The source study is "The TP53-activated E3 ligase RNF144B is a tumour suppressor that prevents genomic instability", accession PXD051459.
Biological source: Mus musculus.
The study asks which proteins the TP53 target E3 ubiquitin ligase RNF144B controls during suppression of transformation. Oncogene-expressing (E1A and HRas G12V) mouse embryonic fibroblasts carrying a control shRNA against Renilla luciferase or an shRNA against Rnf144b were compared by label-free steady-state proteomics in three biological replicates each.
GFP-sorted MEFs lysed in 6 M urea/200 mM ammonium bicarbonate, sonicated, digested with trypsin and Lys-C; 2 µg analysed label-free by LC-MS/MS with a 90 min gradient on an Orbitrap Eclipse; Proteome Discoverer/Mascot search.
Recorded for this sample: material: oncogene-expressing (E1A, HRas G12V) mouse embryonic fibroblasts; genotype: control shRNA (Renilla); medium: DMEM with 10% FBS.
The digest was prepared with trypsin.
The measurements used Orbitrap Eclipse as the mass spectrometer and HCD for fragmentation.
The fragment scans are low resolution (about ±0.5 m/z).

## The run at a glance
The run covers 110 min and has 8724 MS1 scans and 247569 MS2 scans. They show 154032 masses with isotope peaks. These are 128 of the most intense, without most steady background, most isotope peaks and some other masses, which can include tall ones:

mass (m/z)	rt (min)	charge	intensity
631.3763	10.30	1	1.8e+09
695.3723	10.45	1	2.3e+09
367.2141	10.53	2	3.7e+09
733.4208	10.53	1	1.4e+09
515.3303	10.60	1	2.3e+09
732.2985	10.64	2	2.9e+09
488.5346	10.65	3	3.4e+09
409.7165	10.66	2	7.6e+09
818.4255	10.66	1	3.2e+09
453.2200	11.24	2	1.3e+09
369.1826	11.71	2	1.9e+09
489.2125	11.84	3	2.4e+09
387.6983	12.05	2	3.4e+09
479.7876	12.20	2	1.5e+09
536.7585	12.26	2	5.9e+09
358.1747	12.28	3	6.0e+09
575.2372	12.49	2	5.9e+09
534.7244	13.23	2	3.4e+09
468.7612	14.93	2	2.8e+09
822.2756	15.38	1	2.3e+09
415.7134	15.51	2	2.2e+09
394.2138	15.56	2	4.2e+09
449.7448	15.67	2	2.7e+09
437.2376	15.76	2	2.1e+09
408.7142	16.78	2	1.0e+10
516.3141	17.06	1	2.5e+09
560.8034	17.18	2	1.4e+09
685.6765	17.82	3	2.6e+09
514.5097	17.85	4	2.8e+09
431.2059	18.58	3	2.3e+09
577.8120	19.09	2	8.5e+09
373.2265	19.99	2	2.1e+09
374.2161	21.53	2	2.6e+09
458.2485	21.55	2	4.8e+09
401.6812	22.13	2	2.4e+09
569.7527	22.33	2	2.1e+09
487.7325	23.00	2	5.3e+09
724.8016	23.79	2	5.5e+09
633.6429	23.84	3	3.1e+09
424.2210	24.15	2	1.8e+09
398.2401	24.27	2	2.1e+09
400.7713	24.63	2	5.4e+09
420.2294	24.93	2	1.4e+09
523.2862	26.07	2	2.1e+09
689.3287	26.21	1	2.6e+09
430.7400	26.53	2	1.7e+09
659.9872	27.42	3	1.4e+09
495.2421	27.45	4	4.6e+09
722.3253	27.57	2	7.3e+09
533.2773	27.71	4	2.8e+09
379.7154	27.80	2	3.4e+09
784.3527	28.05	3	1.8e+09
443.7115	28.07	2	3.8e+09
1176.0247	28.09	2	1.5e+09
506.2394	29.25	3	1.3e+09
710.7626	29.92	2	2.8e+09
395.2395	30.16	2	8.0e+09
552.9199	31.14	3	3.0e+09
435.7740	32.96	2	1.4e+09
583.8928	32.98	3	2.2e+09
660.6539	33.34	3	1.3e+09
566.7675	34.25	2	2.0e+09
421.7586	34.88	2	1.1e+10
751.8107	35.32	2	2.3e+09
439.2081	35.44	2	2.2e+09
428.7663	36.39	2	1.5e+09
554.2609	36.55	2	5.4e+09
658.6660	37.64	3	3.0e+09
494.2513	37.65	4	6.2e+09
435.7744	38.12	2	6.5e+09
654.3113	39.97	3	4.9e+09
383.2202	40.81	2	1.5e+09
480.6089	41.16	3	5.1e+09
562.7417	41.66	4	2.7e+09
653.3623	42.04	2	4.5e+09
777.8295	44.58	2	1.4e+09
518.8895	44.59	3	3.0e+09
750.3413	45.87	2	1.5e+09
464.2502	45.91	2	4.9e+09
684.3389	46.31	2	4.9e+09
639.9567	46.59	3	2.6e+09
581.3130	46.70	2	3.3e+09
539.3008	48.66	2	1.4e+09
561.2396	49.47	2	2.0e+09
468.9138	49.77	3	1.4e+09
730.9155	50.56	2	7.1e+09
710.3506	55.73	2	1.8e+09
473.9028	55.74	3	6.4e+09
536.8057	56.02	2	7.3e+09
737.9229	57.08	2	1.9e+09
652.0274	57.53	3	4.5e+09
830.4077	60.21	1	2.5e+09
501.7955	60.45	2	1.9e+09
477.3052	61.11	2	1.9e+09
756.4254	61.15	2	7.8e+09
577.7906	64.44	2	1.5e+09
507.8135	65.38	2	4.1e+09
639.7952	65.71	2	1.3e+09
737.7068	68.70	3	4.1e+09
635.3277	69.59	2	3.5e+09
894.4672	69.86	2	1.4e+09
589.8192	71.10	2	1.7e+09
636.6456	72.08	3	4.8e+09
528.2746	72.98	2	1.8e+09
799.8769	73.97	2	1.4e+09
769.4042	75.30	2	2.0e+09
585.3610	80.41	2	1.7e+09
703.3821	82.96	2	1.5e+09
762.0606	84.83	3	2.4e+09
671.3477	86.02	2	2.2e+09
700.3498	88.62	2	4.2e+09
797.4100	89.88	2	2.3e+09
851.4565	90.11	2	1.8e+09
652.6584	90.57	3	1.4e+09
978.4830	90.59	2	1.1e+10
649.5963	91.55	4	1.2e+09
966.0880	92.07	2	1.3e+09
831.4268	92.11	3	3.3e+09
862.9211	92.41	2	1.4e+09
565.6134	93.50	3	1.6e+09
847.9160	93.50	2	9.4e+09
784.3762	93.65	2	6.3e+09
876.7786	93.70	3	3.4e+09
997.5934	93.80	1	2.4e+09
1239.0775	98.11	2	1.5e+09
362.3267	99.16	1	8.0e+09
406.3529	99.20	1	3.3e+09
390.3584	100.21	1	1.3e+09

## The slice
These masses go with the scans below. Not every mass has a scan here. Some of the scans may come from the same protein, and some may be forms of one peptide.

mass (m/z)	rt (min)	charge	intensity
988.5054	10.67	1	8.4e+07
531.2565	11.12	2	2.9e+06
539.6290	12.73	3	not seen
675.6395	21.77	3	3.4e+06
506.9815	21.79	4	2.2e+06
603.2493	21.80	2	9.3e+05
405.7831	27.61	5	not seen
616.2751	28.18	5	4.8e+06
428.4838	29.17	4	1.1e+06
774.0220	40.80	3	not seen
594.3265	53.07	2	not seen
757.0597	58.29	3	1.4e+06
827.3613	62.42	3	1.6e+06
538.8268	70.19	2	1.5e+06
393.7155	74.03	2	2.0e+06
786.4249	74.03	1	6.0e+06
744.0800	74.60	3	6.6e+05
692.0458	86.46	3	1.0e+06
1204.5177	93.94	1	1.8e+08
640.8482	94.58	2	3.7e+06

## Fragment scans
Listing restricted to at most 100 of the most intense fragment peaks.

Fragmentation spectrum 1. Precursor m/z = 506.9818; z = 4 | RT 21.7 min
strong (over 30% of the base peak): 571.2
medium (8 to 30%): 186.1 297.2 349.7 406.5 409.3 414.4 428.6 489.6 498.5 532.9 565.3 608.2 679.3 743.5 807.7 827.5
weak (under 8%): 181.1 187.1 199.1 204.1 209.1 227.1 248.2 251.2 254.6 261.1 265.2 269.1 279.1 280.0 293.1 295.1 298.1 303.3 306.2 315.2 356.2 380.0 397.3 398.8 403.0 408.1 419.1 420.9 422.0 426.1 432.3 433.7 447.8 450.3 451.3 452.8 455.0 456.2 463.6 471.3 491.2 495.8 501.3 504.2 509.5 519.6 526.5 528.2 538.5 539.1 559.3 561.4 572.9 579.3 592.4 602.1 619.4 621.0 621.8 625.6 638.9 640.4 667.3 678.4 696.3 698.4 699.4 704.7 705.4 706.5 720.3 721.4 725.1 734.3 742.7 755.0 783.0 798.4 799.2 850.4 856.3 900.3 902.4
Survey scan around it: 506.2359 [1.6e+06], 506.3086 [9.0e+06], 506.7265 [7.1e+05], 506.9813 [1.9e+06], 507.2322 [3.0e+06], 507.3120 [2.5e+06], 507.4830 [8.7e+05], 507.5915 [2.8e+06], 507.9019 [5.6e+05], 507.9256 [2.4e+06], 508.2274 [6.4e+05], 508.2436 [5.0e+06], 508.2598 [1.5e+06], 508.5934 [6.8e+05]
Peak identities:
y2 +GK	204.1
y3 +V	303.3
y4 +E	432.3
y5 +E	561.4
y6 +H	698.4
y6++	349.7
y7++ +L	406.5
y14++	807.7
y15+++ +P	571.2
y2-H2O	186.1
b3-H2O	297.2
y11+++ or y4-H2O	414.4
Top candidate: EGQPEEDGKEDLHEEVGK, probability 0.99
Protein: High mobility group nucleosome-binding domain-containing protein 5 (Hmgn5, Q9JL35)

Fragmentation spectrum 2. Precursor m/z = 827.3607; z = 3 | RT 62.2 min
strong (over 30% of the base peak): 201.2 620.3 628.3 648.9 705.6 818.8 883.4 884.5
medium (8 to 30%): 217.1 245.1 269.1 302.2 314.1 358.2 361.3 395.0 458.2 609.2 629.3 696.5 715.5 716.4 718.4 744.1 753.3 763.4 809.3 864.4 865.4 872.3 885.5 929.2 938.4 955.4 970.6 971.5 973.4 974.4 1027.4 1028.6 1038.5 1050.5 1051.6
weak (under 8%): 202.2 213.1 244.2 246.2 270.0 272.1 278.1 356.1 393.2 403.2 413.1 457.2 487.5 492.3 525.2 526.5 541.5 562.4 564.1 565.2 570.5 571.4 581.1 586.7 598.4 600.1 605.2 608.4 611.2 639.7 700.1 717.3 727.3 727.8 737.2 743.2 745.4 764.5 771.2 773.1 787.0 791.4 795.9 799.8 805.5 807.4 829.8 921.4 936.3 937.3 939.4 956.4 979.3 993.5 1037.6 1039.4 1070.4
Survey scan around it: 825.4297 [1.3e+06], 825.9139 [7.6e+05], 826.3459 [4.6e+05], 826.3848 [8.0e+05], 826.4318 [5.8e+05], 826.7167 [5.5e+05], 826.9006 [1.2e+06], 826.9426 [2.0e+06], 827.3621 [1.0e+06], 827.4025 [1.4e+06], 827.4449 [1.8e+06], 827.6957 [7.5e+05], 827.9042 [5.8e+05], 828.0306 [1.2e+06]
Peak identities:
y2 +MK	278.1
y3 +D	393.2
y4 +V	492.3
y7 +GTL	763.4
y8 +T	864.4
y9 +E	993.5
y10 +G	1050.5
b7	872.3
b8 +T	973.4
b14++	809.3
b17++ +TGT	938.4
b5-H2O	565.2
b8-H2O	955.4
y7 M+1	764.5
y8 M+1	865.4
b8 M+1	974.4
y10 M+1	1051.6
Top candidate: HTQESC(+57.02)ETWGVN(+0.98)GETGTLVDMK, probability 0.90
Protein: T-complex protein 1 subunit gamma (Cct3, P80318)

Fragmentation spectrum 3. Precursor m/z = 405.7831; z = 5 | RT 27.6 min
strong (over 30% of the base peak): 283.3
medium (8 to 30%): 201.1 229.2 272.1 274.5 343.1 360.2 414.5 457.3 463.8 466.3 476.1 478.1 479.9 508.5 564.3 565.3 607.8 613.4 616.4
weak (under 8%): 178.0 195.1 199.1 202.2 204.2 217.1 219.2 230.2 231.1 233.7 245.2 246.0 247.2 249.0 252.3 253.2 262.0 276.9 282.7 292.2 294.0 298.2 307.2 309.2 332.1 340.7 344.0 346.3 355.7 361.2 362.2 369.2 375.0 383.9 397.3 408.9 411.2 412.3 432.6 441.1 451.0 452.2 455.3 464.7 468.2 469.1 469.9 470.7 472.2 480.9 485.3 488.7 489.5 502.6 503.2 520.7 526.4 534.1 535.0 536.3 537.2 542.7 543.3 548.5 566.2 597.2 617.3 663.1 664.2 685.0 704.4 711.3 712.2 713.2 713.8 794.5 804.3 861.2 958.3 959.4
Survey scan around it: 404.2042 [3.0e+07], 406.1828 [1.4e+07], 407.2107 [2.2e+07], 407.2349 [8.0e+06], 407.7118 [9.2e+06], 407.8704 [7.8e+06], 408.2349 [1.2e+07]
Peak identities:
y2 +PR	272.1
y4++ +HR	283.3
y6++ +FD	414.5
y7++ +M	479.9
y9++ +C(+57.02)L	616.4
y10+++ +H	457.3
y11+++ +G	476.1
y12+++ +P	508.5
b2 +PM	229.2
b3 +N	343.1
b4 +C(+57.02)	503.2
b8++	478.1
a2	201.1
Top candidate: PMNC(+57.02)PGHC(+57.02)LMFDHRPR, probability 0.99
Protein: Threonine--tRNA ligase 1, cytoplasmic (Tars1, Q9D0R2)

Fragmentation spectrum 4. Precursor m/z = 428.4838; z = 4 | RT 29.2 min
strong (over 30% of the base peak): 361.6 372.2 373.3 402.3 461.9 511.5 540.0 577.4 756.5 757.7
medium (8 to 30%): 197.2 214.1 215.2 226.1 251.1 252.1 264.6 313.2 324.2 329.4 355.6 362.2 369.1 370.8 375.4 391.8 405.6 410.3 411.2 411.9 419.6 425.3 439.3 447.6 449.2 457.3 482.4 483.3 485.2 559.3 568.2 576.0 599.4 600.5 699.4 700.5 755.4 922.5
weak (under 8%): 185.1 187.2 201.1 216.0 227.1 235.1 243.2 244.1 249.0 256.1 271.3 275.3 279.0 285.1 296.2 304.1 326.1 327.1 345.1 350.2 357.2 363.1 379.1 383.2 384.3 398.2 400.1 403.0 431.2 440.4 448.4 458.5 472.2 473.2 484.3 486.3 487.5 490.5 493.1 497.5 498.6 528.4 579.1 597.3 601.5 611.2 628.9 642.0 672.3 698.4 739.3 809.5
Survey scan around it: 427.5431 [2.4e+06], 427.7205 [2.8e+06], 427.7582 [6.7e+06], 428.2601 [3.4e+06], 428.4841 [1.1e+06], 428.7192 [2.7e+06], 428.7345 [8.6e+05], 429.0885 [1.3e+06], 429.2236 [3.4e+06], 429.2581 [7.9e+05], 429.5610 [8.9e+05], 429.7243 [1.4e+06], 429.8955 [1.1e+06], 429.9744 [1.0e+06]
Peak identities:
y3 +NTK	362.2
y4 +Q	490.5
y5 +S	577.4
b4	457.3
b7 +RPV	809.5
b7++	405.6
b8 +L	922.5
b8++	461.9
b9++ +V	511.5
b10++ +L	568.2
a2	235.1
y3 M+1	363.1
Top candidate: MMGHRPVLVLSQNTK, probability 0.99
Protein: T-complex protein 1 subunit gamma (Cct3, P80318)

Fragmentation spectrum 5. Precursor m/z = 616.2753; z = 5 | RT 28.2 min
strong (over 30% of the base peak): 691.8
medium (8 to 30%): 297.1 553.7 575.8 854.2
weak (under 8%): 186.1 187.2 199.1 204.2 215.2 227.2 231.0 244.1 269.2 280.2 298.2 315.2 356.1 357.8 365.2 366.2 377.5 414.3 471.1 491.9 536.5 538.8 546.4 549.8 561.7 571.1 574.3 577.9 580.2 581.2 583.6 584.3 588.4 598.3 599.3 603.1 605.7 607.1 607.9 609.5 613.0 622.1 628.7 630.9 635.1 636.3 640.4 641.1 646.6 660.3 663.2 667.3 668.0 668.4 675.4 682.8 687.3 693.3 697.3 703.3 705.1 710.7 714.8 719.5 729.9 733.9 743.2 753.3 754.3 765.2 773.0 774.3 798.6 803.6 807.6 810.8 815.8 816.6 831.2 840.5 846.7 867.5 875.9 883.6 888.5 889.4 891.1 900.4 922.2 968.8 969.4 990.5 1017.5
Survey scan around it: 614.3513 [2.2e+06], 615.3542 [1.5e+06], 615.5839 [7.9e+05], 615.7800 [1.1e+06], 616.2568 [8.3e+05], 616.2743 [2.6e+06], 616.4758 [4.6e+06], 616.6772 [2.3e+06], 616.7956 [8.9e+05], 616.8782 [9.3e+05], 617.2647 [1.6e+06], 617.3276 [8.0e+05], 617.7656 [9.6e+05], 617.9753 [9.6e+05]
Peak identities:
y2 +GK	204.2
y14++	807.6
y2-H2O	186.1
b3-H2O	297.1
Top candidate: EGQPEEDGKEDLHEEVGKEDLHEEDGK, probability 0.98
Protein: High mobility group nucleosome-binding domain-containing protein 5 (Hmgn5, Q9JL35)

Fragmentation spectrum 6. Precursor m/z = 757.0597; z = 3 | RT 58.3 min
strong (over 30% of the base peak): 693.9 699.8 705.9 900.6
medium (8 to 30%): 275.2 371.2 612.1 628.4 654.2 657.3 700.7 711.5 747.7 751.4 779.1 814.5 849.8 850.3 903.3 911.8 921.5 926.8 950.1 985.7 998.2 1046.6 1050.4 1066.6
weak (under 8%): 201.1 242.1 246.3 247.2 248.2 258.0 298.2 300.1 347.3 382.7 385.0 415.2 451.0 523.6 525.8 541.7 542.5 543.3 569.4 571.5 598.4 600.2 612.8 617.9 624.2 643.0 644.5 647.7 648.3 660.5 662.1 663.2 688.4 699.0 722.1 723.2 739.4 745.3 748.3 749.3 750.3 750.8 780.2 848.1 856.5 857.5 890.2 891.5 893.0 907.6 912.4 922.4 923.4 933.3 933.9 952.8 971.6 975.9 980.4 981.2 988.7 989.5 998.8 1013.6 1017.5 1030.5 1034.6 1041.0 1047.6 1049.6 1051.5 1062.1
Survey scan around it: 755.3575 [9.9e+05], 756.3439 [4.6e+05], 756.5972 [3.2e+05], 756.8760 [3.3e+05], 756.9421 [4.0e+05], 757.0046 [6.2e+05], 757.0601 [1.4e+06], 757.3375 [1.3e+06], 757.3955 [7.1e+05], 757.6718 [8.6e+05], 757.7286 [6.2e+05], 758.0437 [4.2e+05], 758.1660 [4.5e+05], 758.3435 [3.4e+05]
Peak identities:
y2 +TK	248.2
y3 +V	347.3
y9	1034.6
y14++	779.1
y15++ +A	814.5
y16++ +A	850.3
y17++ +T	900.6
y18++ +V	950.1
y19++ +A	985.7
y20++ +E	1050.4
b3 +AVE	300.1
b4 +A	371.2
b6 +VT	571.5
parent-H2O+++	751.4
Top candidate: AVEAVTAAGSQHIQTLTDEVTK, probability 0.99
Protein: Methionine--tRNA ligase, cytoplasmic (Mars1, Q68FL6)

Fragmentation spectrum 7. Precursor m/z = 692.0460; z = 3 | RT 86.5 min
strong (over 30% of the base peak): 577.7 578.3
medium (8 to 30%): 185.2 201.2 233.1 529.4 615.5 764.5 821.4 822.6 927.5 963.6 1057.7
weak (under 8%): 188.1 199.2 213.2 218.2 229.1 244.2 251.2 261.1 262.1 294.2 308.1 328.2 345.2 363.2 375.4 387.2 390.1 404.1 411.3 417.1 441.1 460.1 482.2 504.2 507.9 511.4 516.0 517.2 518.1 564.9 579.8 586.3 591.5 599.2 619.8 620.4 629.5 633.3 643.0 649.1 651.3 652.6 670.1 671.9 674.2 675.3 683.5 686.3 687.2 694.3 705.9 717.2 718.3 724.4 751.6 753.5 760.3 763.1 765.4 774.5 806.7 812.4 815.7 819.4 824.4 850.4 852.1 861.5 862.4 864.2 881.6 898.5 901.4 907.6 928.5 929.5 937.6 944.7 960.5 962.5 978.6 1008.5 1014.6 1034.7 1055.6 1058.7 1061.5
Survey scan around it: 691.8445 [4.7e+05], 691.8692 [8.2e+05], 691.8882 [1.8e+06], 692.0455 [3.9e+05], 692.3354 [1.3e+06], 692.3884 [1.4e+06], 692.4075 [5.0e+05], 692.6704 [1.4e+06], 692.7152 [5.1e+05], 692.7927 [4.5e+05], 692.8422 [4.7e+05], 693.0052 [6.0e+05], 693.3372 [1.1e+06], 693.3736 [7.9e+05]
Peak identities:
y3 +IVR	387.2
y8	963.6
y9 +A	1034.7
b2 +FL	261.1
a2	233.1
Top candidate: FLNSGGFIGFAPTIHQIVR, probability 0.90
Protein: Multifunctional procollagen lysine hydroxylase and glycosyltransferase LH3 (Plod3, Q9R0E1)

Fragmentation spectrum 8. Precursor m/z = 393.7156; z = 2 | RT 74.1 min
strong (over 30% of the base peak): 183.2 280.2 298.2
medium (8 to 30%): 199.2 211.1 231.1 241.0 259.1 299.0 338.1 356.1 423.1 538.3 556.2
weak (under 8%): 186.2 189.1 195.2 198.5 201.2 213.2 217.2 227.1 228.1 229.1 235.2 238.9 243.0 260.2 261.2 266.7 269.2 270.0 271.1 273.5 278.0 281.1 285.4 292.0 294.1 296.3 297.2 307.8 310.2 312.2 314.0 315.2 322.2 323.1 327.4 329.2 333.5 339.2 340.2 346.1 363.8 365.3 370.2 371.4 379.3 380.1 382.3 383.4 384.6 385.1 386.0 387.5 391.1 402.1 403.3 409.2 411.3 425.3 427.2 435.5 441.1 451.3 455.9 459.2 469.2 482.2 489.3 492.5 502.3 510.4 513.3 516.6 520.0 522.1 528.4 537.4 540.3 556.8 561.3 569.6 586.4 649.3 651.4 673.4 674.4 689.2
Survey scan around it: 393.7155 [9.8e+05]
Peak identities:
y5	528.4
b2 +EE	259.1
b3 +P	356.1
b4 +L	469.2
b5 +S	556.2
b2-H2O	241.0
b3-H2O	338.1
b5-H2O	538.3
a2 or y2	231.1
Top candidate: EEPLSIV, probability 0.85
Protein: High mobility group nucleosome-binding domain-containing protein 5 (Hmgn5, Q9JL35)

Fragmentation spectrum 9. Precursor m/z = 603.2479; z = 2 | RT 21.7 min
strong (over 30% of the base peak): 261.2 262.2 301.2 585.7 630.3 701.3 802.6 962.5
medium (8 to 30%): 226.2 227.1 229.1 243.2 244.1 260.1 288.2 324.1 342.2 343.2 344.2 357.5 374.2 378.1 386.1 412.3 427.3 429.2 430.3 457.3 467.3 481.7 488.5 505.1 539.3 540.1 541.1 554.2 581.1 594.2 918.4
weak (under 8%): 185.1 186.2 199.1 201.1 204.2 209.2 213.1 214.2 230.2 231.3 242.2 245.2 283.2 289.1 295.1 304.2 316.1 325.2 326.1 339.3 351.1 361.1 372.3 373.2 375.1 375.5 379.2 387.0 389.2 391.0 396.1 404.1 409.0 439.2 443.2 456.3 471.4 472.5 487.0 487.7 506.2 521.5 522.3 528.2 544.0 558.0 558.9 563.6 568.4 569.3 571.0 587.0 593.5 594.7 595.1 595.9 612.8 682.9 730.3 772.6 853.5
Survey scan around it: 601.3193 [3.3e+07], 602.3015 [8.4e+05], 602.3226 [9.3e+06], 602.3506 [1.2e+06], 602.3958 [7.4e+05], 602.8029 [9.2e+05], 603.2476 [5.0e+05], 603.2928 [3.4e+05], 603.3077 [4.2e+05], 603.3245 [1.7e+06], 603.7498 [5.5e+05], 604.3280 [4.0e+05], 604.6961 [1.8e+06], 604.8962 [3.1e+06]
Peak identities:
y2 +ER	304.2
y3 +Y	467.3
y4 +Y	630.3
y5 +A	701.3
y6 +T	802.6
y7 +C(+57.02)	962.5
y7++	481.7
b2 +EN	244.1
b3 +C(+57.02)	404.1
b4 +T	505.1
b2-H2O	226.2
b3-H2O	386.1
parent-H2O++	594.2
Top candidate: ENC(+57.02)TAYYER, probability 0.99
Protein: Catechol O-methyltransferase domain-containing protein 1 (Comtd1, Q8BIG7)

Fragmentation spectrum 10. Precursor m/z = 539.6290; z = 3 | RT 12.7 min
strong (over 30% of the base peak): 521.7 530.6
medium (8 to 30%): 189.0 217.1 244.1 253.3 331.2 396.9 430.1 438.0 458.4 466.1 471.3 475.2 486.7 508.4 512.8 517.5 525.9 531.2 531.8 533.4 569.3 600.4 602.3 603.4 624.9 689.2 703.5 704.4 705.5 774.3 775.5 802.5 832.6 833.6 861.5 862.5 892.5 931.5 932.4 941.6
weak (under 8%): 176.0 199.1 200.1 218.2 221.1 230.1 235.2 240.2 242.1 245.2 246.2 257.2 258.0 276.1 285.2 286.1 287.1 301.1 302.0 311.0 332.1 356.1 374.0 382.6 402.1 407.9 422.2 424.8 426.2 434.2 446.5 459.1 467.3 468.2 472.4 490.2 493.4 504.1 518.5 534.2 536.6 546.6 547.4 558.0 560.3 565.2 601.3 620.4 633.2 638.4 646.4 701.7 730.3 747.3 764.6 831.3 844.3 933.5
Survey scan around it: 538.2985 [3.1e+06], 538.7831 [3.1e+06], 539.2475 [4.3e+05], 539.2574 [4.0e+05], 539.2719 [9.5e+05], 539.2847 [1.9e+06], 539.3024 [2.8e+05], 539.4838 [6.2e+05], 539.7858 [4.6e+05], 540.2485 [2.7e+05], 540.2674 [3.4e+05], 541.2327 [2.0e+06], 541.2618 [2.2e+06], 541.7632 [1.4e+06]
Peak identities:
y8++	458.4
b4	331.2
b6 +VT	531.2
b7 +A	602.3
b5 or b10++	430.1
parent-H2O+++	533.4
Top candidate: GAAMVTAVASRVQAQR via the M+1 peak, probability 0.65
Protein: Hexokinase HKDC1 (Hkdc1, Q91W97), if the peptide is right

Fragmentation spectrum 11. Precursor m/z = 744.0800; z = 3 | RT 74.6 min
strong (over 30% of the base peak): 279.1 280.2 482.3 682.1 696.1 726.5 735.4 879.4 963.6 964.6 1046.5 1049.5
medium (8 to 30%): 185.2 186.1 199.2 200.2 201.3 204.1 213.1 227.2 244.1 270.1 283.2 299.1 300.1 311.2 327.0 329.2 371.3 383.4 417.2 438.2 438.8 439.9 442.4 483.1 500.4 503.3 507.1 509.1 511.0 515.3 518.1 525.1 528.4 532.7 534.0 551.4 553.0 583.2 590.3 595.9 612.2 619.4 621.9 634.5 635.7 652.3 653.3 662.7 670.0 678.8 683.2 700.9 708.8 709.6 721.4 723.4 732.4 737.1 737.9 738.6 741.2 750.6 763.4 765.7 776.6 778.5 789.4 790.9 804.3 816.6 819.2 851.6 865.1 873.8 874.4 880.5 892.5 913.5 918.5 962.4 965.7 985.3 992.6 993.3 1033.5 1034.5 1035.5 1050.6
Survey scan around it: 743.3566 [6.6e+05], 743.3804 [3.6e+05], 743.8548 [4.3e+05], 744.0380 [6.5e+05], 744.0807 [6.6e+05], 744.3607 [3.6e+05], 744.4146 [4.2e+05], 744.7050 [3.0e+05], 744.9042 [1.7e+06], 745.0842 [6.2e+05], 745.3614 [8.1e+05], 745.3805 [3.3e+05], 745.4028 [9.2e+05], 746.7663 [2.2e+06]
Compared with scan 7, this peptide measures about 156.10 Da heavier. The peaks in common include that scan's y8 and y9. Shifted by that mass: that scan's b2 to 417.2 (b3 here).
Peak identities:
y4	515.3
y5 +H	652.3
y8 +PTI	963.6
y8++	482.3
y9 +A	1034.5
y14++	778.5
b3 +RFL	417.2
b7	732.4
b8 +F	879.4
b9 +I	992.6
b10 +G	1049.5
b12++ +FA	634.5
b8 M+1	880.5
y8 M+1	964.6
y9 M+1	1035.5
b10 M+1	1050.6
Top candidate: RFLNSGGFIGFAPTIHQIVR, probability 0.99
Protein: Multifunctional procollagen lysine hydroxylase and glycosyltransferase LH3 (Plod3, Q9R0E1)

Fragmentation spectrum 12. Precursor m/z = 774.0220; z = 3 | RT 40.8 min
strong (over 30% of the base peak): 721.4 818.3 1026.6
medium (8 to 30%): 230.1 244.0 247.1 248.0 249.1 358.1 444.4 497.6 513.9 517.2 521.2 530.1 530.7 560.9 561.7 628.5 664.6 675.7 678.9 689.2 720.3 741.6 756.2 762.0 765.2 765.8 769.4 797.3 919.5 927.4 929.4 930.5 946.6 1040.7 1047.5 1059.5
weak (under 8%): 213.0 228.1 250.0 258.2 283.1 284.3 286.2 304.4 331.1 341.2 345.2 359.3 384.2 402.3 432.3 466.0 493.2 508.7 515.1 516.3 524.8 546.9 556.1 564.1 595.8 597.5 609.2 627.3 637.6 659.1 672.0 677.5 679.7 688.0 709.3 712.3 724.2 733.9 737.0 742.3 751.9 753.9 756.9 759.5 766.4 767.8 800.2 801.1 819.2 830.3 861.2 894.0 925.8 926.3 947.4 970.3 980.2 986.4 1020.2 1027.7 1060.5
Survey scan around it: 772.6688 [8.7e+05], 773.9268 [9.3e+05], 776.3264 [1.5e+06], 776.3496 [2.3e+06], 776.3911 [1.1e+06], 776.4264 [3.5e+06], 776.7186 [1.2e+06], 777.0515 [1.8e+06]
Peak identities:
y3 +QER	432.3
y5 +QE	689.2
y6 +E	818.3
y7 +Q	946.6
y8 +T	1047.5
b8	1059.5
y7-NH3	929.4
b10-H2O++	628.5
b11-H2O++	678.9
y6 M+1	819.2
y7 M+1	947.4
b8 M+1	1060.5
Top candidate: YIQHMEQELTTQEQEQER, probability 0.99
Protein: E3 ubiquitin-protein ligase RNF25 (Rnf25, Q9QZR0)

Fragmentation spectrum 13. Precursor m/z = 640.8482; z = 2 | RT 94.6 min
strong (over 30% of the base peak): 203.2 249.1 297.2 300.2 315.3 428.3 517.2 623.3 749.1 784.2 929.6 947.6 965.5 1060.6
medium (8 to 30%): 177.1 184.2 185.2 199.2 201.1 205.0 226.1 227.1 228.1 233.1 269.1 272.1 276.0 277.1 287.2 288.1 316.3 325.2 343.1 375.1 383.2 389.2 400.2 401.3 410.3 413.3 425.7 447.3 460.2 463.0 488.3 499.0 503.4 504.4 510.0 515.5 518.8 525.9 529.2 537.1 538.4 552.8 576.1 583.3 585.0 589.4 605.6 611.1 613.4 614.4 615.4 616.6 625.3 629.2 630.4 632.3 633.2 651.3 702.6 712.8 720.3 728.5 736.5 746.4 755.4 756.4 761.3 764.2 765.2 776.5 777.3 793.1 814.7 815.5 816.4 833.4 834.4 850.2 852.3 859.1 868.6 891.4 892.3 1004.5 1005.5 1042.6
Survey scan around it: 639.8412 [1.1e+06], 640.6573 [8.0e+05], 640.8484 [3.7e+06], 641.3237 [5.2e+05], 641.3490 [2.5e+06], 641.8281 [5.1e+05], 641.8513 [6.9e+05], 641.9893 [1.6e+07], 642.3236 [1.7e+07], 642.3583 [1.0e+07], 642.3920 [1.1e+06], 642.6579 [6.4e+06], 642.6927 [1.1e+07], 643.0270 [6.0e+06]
Peak identities:
y2 +LA	203.2
y5 +GSI	460.2
y6 +G	517.2
y7 +I	630.4
y10 +STW	1004.5
b2 +LY	277.1
b5 +STW	651.3
b6 +I	764.2
b9 +GGS	965.5
b5-H2O	633.2
b6-H2O	746.4
b10-H2O	1060.6
a2	249.1
a5	623.3
Top candidate: LYSTWIGGSILA, probability 0.99
Protein: Alpha-centractin (Actr1a, P61164) (or a close relative)

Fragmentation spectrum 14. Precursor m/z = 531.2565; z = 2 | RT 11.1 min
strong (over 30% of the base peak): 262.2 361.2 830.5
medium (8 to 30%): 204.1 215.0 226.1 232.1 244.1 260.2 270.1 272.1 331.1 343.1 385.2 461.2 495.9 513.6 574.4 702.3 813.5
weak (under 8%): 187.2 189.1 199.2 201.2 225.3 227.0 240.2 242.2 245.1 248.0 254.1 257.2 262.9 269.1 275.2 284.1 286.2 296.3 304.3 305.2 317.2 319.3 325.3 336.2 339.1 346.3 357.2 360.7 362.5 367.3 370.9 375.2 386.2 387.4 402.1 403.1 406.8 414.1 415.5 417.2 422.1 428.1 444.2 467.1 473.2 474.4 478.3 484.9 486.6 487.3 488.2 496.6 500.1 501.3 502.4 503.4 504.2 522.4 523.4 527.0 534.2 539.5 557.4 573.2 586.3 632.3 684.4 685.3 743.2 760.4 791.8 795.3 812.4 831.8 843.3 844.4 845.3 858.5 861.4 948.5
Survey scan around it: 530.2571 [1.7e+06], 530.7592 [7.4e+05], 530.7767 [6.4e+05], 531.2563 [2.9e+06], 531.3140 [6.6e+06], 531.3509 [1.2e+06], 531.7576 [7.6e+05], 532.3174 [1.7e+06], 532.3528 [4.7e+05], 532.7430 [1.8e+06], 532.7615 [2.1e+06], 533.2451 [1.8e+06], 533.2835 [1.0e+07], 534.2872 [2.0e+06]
Peak identities:
y2 +QK	275.2
y3 +A	346.3
y4 +D	461.2
y5 +L	574.4
y6 +Q	702.3
y7 +Q	830.5
y8++ +C(+57.02)	495.9
b2 +AC(+57.02)	232.1
y2-H2O	257.2
y6-H2O	684.4
y7-H2O	812.4
b2-NH3	215.0
b3-NH3	343.1
a2	204.1
Top candidate: AC(+57.02)QQLDAQK, probability 0.99
Protein: G patch domain-containing protein 11 (Gpatch11, Q3UFS4)

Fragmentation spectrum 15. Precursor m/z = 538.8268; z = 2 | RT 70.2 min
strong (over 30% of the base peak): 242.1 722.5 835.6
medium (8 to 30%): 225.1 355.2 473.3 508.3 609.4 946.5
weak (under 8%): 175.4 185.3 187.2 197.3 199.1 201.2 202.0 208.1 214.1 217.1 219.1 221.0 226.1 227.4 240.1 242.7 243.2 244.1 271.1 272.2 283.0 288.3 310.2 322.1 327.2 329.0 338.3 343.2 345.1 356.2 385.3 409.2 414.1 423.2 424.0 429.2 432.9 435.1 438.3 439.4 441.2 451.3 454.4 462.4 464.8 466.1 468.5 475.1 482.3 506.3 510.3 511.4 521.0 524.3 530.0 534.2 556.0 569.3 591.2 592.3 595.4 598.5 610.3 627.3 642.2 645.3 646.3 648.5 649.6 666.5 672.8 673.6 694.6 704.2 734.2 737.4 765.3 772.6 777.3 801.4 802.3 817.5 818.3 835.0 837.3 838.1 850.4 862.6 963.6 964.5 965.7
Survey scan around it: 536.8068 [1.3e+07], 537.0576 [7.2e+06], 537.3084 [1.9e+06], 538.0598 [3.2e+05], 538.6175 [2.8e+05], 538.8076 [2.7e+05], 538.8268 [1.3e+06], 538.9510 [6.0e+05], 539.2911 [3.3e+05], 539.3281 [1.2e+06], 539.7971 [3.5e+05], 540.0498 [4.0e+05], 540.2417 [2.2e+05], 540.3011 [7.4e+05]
Peak identities:
y2 +LR	288.3
y4 +GY	508.3
y5 +T	609.4
y6 +L	722.5
y7 +I	835.6
y8 +Q	963.6
y8++	482.3
b2 +LQ	242.1
b3 +I	355.2
y7-H2O	817.5
y8-NH3	946.5
y8-H2O++	473.3
b2-NH3	225.1
b3-NH3	338.3
a2	214.1
b3 M+1	356.2
y5 M+1	610.3
y8 M+1	964.5
Top candidate: LQILTGYLR, probability 0.99
Protein: G patch domain-containing protein 11 (Gpatch11, Q3UFS4)

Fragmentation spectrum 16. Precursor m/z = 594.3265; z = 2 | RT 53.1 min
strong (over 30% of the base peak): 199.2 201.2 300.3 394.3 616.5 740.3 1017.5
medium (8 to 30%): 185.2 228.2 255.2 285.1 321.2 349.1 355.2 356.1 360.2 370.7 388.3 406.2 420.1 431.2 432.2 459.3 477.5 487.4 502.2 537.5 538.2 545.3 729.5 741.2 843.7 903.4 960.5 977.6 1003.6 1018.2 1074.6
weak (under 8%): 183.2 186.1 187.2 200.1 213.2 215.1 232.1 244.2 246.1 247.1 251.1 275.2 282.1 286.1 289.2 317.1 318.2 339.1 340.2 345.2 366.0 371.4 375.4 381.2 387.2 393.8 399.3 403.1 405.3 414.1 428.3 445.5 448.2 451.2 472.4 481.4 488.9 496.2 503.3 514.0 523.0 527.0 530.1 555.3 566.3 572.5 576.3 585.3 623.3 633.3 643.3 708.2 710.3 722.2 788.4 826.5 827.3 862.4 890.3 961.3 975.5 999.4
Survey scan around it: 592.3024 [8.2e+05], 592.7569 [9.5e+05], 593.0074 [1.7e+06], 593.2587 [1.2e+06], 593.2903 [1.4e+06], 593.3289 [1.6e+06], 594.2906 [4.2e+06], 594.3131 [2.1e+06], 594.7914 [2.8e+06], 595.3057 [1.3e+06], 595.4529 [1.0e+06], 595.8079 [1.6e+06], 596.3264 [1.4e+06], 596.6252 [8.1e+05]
Peak identities:
y5	545.3
y6 +A	616.5
y7 +I	729.5
y8 +N	843.7
y9 +C(+57.02)	1003.6
y9++	502.2
y10 +A	1074.6
b2 +LA	185.2
b3 +C(+57.02)	345.2
b4 +N	459.3
b6 +IA	643.3
y2-H2O	228.2
y8-NH3	826.5
b5-NH3	555.3
a4	431.2
Top candidate: LAC(+57.02)NIALDAVK, probability 0.99
Protein: T-complex protein 1 subunit gamma (Cct3, P80318)

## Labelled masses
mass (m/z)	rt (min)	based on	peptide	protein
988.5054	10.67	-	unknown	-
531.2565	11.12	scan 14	AC(+57.02)QQLDAQK	Gpatch11
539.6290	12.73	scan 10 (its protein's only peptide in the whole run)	GAAMVTAVASRVQAQR via the M+1 peak (uncertain)	Hkdc1, if the peptide is right (rests on one peptide)
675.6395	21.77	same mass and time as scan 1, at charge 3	EGQPEEDGKEDLHEEVGK	Hmgn5
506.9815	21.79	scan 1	EGQPEEDGKEDLHEEVGK	Hmgn5
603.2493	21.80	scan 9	ENC(+57.02)TAYYER	Comtd1
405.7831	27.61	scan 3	PMNC(+57.02)PGHC(+57.02)LMFDHRPR	Tars1
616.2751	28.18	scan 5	EGQPEEDGKEDLHEEVGKEDLHEEDGK	Hmgn5
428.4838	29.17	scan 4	MMGHRPVLVLSQNTK	Cct3
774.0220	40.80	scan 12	YIQHMEQELTTQEQEQER	Rnf25
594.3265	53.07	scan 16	LAC(+57.02)NIALDAVK	Cct3
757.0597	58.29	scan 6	AVEAVTAAGSQHIQTLTDEVTK	Mars1
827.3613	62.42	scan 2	HTQESC(+57.02)ETWGVN(+0.98)GETGTLVDMK	Cct3
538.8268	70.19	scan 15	LQILTGYLR	Gpatch11
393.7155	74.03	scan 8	EEPLSIV	Hmgn5
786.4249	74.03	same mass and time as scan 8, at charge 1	EEPLSIV	Hmgn5
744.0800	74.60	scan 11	RFLNSGGFIGFAPTIHQIVR	Plod3
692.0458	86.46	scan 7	FLNSGGFIGFAPTIHQIVR	Plod3
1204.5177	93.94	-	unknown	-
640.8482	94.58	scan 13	LYSTWIGGSILA	Actr1a (or a close relative)

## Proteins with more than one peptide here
- Scans 1, 5 and 8: 3 peptides of High mobility group nucleosome-binding domain-containing protein 5 (Hmgn5, Q9JL35). These scans cover residues 237-263 and 400-406 of its 406 residues.
- Scans 2, 4 and 16: 3 peptides of T-complex protein 1 subunit gamma (Cct3, P80318). These scans cover residues 1-15, 171-181 and 470-491 of its 545 residues.
- Scans 7 and 11: 2 peptides of Multifunctional procollagen lysine hydroxylase and glycosyltransferase LH3 (Plod3, Q9R0E1). These scans cover residues 165-184 of its 741 residues.
- Scans 14 and 15: 2 peptides of G patch domain-containing protein 11 (Gpatch11, Q3UFS4). These scans cover residues 168-176 and 222-230 of its 262 residues.